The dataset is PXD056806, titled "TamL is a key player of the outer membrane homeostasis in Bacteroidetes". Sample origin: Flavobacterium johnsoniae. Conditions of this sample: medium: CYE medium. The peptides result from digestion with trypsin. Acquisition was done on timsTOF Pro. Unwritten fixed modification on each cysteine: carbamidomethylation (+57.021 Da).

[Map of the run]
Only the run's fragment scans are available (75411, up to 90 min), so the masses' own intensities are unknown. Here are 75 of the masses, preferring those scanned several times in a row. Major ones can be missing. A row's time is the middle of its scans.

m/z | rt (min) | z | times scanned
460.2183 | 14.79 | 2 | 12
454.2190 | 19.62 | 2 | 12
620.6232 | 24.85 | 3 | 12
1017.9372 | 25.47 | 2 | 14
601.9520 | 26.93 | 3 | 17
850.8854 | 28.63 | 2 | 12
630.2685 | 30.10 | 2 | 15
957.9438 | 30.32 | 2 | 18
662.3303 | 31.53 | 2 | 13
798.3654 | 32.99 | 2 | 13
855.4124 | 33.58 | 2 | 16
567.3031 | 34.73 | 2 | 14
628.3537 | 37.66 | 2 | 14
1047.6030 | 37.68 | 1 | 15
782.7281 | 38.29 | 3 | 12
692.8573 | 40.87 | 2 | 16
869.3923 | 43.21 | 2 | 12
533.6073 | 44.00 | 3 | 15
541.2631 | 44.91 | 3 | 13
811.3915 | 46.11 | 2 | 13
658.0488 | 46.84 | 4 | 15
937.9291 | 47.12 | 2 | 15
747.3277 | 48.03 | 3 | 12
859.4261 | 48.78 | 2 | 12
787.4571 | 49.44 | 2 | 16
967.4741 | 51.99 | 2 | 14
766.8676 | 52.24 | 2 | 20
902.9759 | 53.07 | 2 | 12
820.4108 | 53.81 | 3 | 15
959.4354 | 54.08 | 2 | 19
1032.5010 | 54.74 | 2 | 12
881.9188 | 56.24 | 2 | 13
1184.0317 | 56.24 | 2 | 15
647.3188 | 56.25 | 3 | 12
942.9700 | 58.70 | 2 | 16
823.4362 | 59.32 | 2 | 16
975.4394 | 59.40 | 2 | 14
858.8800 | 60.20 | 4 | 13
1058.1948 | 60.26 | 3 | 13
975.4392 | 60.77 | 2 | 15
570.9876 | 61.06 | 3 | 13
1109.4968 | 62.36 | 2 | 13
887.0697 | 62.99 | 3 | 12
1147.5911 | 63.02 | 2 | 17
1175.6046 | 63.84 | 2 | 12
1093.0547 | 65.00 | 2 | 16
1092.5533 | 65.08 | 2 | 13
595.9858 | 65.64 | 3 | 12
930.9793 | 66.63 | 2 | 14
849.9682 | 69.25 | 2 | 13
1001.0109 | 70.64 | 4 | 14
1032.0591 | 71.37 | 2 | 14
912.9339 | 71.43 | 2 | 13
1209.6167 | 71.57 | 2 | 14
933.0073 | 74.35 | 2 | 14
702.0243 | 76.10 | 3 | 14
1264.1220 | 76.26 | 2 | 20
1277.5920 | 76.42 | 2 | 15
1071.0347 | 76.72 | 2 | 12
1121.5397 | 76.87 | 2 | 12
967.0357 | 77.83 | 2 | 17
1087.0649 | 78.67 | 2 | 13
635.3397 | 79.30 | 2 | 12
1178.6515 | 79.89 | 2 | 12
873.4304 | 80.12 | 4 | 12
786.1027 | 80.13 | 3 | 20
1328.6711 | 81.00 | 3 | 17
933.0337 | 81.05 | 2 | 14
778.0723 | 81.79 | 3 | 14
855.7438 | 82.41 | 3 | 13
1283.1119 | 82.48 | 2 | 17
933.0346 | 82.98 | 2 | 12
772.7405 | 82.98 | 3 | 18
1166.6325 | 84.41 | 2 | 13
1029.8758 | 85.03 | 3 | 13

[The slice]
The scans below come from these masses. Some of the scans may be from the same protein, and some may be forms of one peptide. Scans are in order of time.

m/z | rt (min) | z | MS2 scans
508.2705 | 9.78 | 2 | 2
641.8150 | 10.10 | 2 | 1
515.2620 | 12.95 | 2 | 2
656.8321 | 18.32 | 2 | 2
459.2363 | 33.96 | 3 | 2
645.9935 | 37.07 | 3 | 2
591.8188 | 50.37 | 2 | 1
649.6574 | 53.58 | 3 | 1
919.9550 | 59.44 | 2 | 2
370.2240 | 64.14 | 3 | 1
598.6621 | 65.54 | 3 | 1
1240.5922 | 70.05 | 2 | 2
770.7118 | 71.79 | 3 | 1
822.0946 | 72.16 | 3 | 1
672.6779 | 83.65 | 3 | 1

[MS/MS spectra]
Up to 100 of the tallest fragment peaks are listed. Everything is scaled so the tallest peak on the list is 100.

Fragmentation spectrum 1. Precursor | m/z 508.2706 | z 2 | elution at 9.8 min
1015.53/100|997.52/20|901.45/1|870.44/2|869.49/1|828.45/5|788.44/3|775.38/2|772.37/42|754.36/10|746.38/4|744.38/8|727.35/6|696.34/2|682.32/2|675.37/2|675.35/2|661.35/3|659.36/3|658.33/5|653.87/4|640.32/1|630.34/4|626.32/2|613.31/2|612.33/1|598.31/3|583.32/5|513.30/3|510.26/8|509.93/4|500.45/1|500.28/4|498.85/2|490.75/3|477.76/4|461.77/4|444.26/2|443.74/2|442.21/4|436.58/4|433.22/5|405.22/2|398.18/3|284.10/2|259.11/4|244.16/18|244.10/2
Ion assignments: [(244.16, "y2"), (259.11, "b2-H2O"), (405.22, "a3"), (433.22, "b3"), (443.74, "y7++"), (583.32, "y5"), (630.34, "a5"), (640.32, "b5-H2O"), (658.33, "b5"), (754.36, "b6-H2O"), (772.37, "b6"), (1015.53, "precursor")]
Interpretation: EFRPQNPK
Estimated confidence: 98%
From: ATP-binding cassette, subfamily B (SAMN05444388_11398, A0A1M5UCF9)

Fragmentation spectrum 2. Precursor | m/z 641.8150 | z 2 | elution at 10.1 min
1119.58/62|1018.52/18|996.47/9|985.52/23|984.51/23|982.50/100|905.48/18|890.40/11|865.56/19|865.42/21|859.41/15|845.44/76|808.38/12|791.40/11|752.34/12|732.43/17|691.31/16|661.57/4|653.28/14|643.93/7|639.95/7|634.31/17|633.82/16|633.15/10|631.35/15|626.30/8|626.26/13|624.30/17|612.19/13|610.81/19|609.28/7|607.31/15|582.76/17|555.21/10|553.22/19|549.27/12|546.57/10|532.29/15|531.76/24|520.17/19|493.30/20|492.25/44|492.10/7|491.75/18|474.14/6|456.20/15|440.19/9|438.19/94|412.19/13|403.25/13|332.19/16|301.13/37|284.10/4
Ion assignments: [(301.13, "b2"), (438.19, "b3"), (491.75, "y9++"), (532.29, "y5"), (553.22, "b4"), (631.35, "y6"), (808.38, "b7"), (845.44, "y8"), (982.50, "y9"), (1119.58, "y10")]
Interpretation: YHHDVVGVNSR
Estimated confidence: 99%
From: dTDP-4-amino-4,6-dideoxygalactose transaminase (SAMN05444388_101182, A0A1M5FZG8)

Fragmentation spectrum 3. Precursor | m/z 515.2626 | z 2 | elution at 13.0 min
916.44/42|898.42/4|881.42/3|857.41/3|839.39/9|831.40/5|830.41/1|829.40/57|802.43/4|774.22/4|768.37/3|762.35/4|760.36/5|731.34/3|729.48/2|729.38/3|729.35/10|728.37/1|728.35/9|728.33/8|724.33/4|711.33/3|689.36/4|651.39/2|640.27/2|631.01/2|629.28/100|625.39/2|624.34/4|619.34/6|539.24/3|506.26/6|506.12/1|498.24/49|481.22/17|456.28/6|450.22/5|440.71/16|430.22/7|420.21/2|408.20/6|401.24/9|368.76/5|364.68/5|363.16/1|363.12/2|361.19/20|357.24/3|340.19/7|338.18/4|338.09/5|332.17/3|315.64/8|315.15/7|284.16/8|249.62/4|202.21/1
Ion assignments: [(249.62, "y4++"), (284.16, "b3-H2O"), (315.15, "y5++"), (332.17, "TVM internal"), (361.19, "y3"), (364.68, "y6++"), (401.24, "b4"), (481.22, "y4-NH3"), (498.24, "y4"), (506.26, "precursor-H2O++"), (629.28, "y5"), (711.33, "y6-NH3"), (728.35, "y6"), (829.40, "y7"), (898.42, "y8-H2O"), (916.44, "y8")]
Interpretation: LSTVMHADR
Estimated confidence: 99%
From: ATP-binding cassette, subfamily B (SAMN05444388_11398, A0A1M5UCF9)

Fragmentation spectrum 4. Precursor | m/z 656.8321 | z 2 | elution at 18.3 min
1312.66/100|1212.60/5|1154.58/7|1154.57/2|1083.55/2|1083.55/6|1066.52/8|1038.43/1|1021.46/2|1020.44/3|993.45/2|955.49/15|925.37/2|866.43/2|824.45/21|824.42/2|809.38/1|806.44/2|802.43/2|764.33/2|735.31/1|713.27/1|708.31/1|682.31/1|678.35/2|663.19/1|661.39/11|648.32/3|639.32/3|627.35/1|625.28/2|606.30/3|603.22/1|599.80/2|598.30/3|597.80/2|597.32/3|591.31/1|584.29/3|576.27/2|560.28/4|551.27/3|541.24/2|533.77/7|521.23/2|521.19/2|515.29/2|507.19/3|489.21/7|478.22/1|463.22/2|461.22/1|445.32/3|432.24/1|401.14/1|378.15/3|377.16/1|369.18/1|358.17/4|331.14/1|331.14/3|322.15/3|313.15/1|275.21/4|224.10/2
Ion assignments: [(275.21, "y2"), (331.14, "AQM internal"), (358.17, "b4"), (445.32, "y4"), (461.22, "a5"), (489.21, "b5"), (533.77, "y9-NH3++"), (597.80, "y11-NH3++"), (606.30, "y11++"), (648.32, "precursor-NH3++"), (661.39, "y6"), (735.31, "b7-H2O"), (806.44, "y7-H2O"), (824.45, "y7"), (925.37, "b9"), (955.49, "y8"), (1020.44, "b10-H2O"), (1066.52, "y9-NH3"), (1083.55, "y9"), (1154.58, "y10"), (1312.66, "precursor")]
Interpretation: TGAQMYTDGIKK
Estimated confidence: 99%
From: ATP-binding cassette, subfamily B (SAMN05444388_11398, A0A1M5UCF9)

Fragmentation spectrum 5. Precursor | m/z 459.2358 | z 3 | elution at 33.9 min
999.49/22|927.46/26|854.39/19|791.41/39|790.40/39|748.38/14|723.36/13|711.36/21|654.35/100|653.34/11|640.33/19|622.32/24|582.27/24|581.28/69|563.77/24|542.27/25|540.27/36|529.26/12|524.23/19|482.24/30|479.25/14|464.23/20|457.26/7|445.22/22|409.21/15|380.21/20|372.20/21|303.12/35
Ion assignments: [(409.21, "y3"), (464.23, "y7++"), (529.26, "HIMF internal"), (540.27, "y4"), (581.28, "y9++"), (653.34, "y5"), (723.36, "b6"), (790.40, "y6"), (791.41, "y6 iso1"), (927.46, "y7")]
Interpretation: LTYAHHIMFSR
Estimated confidence: 99%
From: Type IX secretion system membrane protein PorP/SprF (Fjoh_1677, A5FJB8)

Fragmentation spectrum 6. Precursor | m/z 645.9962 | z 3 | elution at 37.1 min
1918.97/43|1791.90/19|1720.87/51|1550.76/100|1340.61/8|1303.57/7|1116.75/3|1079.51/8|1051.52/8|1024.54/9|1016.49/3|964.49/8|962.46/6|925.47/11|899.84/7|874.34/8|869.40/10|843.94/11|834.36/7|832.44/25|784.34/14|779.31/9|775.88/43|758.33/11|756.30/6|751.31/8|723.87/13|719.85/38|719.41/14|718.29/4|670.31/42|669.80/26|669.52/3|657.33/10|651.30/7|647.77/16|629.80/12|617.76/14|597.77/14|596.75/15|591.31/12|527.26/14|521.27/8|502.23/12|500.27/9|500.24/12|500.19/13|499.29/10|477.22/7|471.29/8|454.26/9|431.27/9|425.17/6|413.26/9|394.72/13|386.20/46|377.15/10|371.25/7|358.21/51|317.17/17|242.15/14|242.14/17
Ion assignments: [(386.20, "b5"), (499.29, "b6"), (500.24, "y4"), (669.80, "y11++"), (775.88, "y13++"), (832.44, "y14++"), (962.46, "y8"), (1550.76, "y13"), (1720.87, "y15"), (1791.90, "y16")]
Interpretation: SGAGIIVFNDKNGYHSEK
Estimated confidence: 90%
From: Type IX secretion system membrane protein PorP/SprF (Fjoh_1677, A5FJB8)

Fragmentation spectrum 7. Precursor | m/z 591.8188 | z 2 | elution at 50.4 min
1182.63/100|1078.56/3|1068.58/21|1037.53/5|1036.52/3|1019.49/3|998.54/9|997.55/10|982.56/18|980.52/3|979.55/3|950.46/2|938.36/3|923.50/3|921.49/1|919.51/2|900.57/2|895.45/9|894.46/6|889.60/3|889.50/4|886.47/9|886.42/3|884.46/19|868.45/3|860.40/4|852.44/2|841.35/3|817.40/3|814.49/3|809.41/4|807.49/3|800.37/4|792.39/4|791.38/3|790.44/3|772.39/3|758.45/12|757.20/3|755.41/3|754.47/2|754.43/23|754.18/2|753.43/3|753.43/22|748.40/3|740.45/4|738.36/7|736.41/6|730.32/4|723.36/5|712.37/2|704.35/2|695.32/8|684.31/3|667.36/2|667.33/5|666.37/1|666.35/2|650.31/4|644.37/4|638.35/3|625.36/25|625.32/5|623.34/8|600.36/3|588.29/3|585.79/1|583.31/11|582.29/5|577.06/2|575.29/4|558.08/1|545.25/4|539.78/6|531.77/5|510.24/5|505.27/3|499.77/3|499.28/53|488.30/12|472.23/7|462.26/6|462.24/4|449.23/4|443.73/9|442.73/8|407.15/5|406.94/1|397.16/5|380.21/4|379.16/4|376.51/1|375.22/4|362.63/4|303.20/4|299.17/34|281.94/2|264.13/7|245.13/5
Ion assignments: [(299.17, "b3"), (375.22, "y3"), (442.73, "y7++"), (488.30, "y4"), (499.28, "y8++"), (583.31, "precursor-NH3++"), (625.36, "y5"), (667.33, "a6"), (695.32, "b6"), (736.41, "y6-NH3"), (753.43, "y6"), (791.38, "b7-NH3"), (884.46, "y7"), (921.49, "b8"), (979.55, "y8-H2O"), (980.52, "y8-NH3"), (997.55, "y8"), (1019.49, "b9-NH3"), (1036.52, "b9"), (1068.58, "y9"), (1182.63, "precursor")]
Interpretation: NALMQHLLDK
Estimated confidence: 99%
From: dTDP-4-amino-4,6-dideoxygalactose transaminase (SAMN05444388_101182, A0A1M5FZG8)

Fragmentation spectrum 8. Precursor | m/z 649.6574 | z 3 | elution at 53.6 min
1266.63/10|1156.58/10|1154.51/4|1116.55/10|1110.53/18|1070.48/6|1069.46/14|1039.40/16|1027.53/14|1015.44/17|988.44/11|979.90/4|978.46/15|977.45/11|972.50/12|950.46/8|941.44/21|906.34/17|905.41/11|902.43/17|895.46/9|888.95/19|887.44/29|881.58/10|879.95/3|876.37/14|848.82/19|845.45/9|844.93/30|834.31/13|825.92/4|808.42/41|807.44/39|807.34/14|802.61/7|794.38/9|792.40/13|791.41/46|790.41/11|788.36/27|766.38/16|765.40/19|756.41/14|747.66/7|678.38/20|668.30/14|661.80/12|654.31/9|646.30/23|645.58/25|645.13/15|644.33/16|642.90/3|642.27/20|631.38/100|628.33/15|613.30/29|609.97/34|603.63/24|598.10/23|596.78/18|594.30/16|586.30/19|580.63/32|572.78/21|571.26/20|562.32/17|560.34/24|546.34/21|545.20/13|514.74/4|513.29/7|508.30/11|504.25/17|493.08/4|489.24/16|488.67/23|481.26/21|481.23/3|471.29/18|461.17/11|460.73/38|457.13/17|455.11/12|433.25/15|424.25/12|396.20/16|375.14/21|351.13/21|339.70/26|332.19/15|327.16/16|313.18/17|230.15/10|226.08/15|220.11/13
Ion assignments: [(339.70, "b6++"), (396.20, "y7++"), (433.25, "b4-H2O"), (460.73, "y8++"), (471.29, "y4-H2O"), (489.24, "y9++"), (546.34, "b5-H2O"), (560.34, "y5"), (631.38, "y6"), (790.41, "b7-NH3"), (791.41, "y7"), (807.44, "b7"), (902.43, "y8-H2O"), (1027.53, "b9"), (1156.58, "b10")]
Interpretation: VHLTLNEYGECAALTQK
Estimated confidence: 90%
From: Starch-binding associating with outer membrane (SAMN05444388_11720, A0A1M7A5K8)

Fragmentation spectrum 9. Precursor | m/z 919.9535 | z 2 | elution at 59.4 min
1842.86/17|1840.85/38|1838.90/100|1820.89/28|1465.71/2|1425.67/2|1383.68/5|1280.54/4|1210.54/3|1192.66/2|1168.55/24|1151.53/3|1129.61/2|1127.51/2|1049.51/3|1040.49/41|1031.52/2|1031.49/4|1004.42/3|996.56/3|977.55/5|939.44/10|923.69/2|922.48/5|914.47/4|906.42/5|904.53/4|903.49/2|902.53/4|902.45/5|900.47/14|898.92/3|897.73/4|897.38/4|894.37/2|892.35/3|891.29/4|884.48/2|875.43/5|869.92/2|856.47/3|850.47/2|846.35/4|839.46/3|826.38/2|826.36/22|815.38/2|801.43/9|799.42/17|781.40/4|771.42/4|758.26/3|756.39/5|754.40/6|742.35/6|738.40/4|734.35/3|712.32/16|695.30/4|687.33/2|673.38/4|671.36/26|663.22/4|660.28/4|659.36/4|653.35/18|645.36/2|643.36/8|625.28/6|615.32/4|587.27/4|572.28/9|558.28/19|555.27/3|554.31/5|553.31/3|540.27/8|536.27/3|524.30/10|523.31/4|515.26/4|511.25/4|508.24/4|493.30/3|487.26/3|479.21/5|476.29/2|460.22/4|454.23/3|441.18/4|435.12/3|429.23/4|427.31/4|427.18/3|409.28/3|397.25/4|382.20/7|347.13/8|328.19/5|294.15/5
Ion assignments: [(328.19, "b3"), (540.27, "b5-H2O"), (558.28, "b5"), (625.28, "y5"), (643.36, "a6"), (653.35, "b6-H2O"), (671.36, "b6"), (712.32, "y6"), (781.40, "b7-H2O"), (799.42, "b7"), (826.36, "y7"), (900.47, "b8"), (939.44, "y8"), (1040.49, "y9"), (1151.53, "y10-NH3"), (1168.55, "y10"), (1838.90, "precursor")]
Interpretation: VLDETLQTLNSDYEAK
Estimated confidence: 99%
From: GH3 auxin-responsive promoter (BKM63_09560, A0A1J7BTH4)

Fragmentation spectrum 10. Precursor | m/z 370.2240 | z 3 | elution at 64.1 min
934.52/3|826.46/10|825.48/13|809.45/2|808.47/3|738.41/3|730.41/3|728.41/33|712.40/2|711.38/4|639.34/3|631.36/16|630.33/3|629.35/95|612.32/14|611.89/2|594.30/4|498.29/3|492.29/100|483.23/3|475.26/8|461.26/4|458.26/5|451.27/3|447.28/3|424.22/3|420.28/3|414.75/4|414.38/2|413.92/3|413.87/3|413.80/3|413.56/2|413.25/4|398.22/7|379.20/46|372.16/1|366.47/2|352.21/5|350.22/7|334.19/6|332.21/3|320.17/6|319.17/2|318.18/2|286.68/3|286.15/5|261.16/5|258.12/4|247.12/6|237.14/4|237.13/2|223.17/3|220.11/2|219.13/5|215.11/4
Ion assignments: [(215.11, "y2-NH3"), (261.16, "LF internal"), (318.18, "LFG internal"), (350.22, "VHL internal"), (379.20, "y3"), (398.22, "HLF internal"), (413.25, "y7++"), (475.26, "y4-NH3"), (492.29, "y4"), (612.32, "y5-NH3"), (629.35, "y5"), (711.38, "y6-NH3"), (728.41, "y6"), (825.48, "y7")]
Interpretation: AIVPVHLFGR
Estimated confidence: 99%
From: dTDP-4-amino-4,6-dideoxygalactose transaminase (SAMN05444388_101182, A0A1M5FZG8)

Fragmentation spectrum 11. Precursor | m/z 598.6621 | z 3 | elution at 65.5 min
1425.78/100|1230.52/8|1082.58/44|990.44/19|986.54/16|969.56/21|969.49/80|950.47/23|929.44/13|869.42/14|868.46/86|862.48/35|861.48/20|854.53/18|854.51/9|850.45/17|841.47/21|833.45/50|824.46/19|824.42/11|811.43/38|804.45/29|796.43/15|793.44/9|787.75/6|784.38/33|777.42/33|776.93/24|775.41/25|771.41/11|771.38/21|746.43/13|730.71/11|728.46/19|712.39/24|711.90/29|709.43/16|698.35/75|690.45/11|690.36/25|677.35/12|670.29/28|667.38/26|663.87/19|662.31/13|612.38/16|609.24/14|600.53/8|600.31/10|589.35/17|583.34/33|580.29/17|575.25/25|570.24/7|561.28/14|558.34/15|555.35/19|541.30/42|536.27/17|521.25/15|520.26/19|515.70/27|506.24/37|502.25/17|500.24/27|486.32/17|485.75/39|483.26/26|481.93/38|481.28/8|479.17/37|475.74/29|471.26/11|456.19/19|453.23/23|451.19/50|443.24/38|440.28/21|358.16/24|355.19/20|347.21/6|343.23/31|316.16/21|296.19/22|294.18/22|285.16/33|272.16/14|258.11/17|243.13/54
Ion assignments: [(243.13, "b2"), (272.16, "LTG internal"), (358.16, "EEV internal"), (451.19, "PESH internal"), (453.23, "b4-H2O"), (500.24, "y4"), (698.35, "y6"), (711.90, "y13++"), (712.39, "b6"), (811.43, "y7"), (824.42, "b15++"), (850.45, "y8-H2O"), (868.46, "y8"), (969.49, "y9"), (1082.58, "y10")]
Interpretation: IEEVIQLTGLTPESHK
Estimated confidence: 99%
From: Gliding motility protein (gldA, O30489)

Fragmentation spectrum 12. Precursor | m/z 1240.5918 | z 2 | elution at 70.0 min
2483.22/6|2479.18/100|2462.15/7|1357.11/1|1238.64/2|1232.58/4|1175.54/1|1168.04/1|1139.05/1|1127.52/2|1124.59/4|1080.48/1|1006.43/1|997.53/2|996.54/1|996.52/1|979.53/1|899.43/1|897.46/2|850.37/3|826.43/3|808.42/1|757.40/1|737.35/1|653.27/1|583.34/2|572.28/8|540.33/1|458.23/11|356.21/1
Ion assignments: nothing assigned
Interpretation: none found
Seems to contain ions of: LLEINDGAAVQNYDLDYNPDAR/2 at m/z 1240.09, with y4 458.23, y5 572.28, b5 583.34, b8 826.43, y7 850.37, b11 1124.59, b12 1238.64

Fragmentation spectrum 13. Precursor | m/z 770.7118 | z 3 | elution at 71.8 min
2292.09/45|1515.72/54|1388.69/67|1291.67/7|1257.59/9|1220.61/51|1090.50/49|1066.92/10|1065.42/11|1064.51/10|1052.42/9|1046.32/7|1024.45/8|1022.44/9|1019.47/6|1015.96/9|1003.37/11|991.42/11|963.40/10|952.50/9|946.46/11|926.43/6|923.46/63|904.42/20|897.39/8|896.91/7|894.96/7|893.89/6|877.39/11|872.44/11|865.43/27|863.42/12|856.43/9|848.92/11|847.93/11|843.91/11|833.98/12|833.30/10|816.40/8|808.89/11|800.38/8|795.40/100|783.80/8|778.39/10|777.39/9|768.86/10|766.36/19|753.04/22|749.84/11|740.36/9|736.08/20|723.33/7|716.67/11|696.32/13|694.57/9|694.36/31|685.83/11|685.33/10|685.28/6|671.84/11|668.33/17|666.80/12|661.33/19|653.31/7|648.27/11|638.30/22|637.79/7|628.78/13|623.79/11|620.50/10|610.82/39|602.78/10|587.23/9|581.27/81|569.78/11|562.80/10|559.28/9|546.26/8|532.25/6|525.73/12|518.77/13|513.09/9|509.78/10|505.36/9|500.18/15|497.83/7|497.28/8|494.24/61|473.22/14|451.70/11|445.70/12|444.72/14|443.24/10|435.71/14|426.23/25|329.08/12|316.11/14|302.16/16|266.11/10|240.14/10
Ion assignments: [(316.11, "EDA internal"), (443.24, "b3"), (494.24, "y4"), (509.78, "y9-H2O++"), (518.77, "y9++"), (581.27, "y5"), (610.82, "y11++"), (628.78, "b11-H2O++"), (637.79, "b11++"), (685.33, "b12-H2O++"), (685.83, "b12-NH3++"), (694.36, "y6"), (749.84, "b13-NH3++"), (777.39, "y7-H2O"), (795.40, "y7"), (800.38, "b14-NH3++"), (808.89, "b14++"), (856.43, "b15-H2O++"), (865.43, "b15++"), (904.42, "b7"), (923.46, "y8"), (1019.47, "b8"), (1090.50, "b9"), (1220.61, "y11"), (1291.67, "y12"), (1388.69, "y13-H2O"), (1515.72, "b13")]
Interpretation: KQWFGQEDAPSLQTLSFN[Deamidated]GR
Estimated confidence: 90%
From: Type IX secretion system membrane protein PorP/SprF (Fjoh_1677, A5FJB8)

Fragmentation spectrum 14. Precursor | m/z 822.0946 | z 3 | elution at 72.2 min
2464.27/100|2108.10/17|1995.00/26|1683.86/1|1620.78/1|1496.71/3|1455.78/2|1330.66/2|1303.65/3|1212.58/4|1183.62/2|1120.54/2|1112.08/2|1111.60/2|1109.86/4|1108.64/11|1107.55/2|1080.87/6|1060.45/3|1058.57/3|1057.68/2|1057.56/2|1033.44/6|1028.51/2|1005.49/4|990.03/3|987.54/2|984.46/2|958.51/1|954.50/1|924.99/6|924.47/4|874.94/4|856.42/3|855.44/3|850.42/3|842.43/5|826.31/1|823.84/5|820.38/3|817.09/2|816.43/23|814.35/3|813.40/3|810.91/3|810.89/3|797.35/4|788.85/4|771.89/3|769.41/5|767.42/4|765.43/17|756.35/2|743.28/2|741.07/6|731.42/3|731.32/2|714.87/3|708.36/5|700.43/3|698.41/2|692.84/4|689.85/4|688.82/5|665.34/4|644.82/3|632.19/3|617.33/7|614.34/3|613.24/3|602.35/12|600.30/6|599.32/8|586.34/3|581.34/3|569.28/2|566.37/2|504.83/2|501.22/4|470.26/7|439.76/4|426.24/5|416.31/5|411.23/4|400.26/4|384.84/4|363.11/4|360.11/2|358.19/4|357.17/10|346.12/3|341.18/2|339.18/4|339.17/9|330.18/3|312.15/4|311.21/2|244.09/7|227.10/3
Ion assignments: [(244.09, "b2"), (339.17, "b3-H2O"), (346.12, "TDE internal"), (357.17, "b3"), (411.23, "KPNA internal"), (416.31, "y3"), (439.76, "y7++"), (470.26, "b4"), (599.32, "b5-H2O"), (600.30, "b5-NH3"), (602.35, "y5"), (614.34, "b11++"), (617.33, "b5"), (765.43, "y6"), (810.89, "y14++"), (816.43, "precursor-NH3+++"), (850.42, "b15++"), (874.94, "y15++"), (924.47, "y16++"), (1108.64, "b10-H2O"), (1620.78, "y14"), (1995.00, "y17"), (2108.10, "y18"), (2464.27, "precursor")]
Interpretation: ENLLFVKPNATDEDLYDALKR
Estimated confidence: 99%
From: ATP-binding cassette, subfamily B (SAMN05444388_11398, A0A1M5UCF9)

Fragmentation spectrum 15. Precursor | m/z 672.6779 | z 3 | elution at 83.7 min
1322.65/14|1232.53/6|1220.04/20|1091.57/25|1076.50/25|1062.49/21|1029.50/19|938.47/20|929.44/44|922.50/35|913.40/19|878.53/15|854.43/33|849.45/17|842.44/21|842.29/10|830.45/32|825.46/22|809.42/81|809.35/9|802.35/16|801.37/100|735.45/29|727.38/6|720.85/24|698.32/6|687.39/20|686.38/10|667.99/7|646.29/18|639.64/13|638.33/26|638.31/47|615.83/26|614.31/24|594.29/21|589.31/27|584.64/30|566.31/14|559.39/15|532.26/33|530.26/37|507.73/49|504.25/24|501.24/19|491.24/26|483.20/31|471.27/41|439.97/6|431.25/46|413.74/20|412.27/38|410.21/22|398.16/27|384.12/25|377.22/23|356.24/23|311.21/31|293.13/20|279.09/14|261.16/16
Ion assignments: [(491.24, "y4"), (530.26, "b4"), (638.31, "y5"), (686.38, "PSILFQ internal"), (801.37, "y6"), (809.42, "b7-H2O"), (922.50, "b8-H2O"), (929.44, "y7"), (1076.50, "y8")]
Interpretation: ITWEPSILFQYFDQTK
Estimated confidence: 90%
From: Type IX secretion system membrane protein PorP/SprF (Fjoh_1677, A5FJB8)

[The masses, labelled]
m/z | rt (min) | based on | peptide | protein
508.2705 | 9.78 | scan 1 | EFRPQNPK | ATP-binding cassette, subfamily B (A0A1M5UCF9)
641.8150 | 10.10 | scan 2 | YHHDVVGVNSR | dTDP-4-amino-4,6-dideoxygalactose transaminase (A0A1M5FZG8)
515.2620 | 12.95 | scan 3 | LSTVMHADR | ATP-binding cassette, subfamily B (A0A1M5UCF9)
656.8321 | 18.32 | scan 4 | TGAQMYTDGIKK | ATP-binding cassette, subfamily B (A0A1M5UCF9)
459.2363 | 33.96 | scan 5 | LTYAHHIMFSR | Type IX secretion system membrane protein PorP/SprF (A5FJB8)
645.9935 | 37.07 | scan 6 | SGAGIIVFNDKNGYHSEK | Type IX secretion system membrane protein PorP/SprF (A5FJB8)
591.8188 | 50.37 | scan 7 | NALMQHLLDK | dTDP-4-amino-4,6-dideoxygalactose transaminase (A0A1M5FZG8)
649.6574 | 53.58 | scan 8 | VHLTLNEYGECAALTQK | Starch-binding associating with outer membrane (A0A1M7A5K8)
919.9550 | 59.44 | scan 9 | VLDETLQTLNSDYEAK | GH3 auxin-responsive promoter (A0A1J7BTH4)
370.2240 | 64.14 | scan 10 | AIVPVHLFGR | dTDP-4-amino-4,6-dideoxygalactose transaminase (A0A1M5FZG8)
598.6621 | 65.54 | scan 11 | IEEVIQLTGLTPESHK | gldA
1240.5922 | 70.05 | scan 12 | unknown | -
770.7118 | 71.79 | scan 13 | KQWFGQEDAPSLQTLSFN[Deamidated]GR | Type IX secretion system membrane protein PorP/SprF (A5FJB8)
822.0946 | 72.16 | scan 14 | ENLLFVKPNATDEDLYDALKR | ATP-binding cassette, subfamily B (A0A1M5UCF9)
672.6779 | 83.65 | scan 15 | ITWEPSILFQYFDQTK | Type IX secretion system membrane protein PorP/SprF (A5FJB8)

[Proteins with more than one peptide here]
- Scans 1, 3, 4 and 14: 4 peptides of ATP-binding cassette, subfamily B (SAMN05444388_11398, A0A1M5UCF9). These scans cover residues 93-104, 324-331, 432-452 and 536-544 of its 581 residues.
- Scans 2, 7 and 10: 3 peptides of dTDP-4-amino-4,6-dideoxygalactose transaminase (SAMN05444388_101182, A0A1M5FZG8). These scans cover residues 128-137, 226-236 and 303-312 of its 377 residues.
- Scans 5, 6, 13 and 15: 4 peptides of Type IX secretion system membrane protein PorP/SprF (Fjoh_1677, A5FJB8). These scans cover residues 57-76, 81-98, 102-112 and 211-226 of its 329 residues.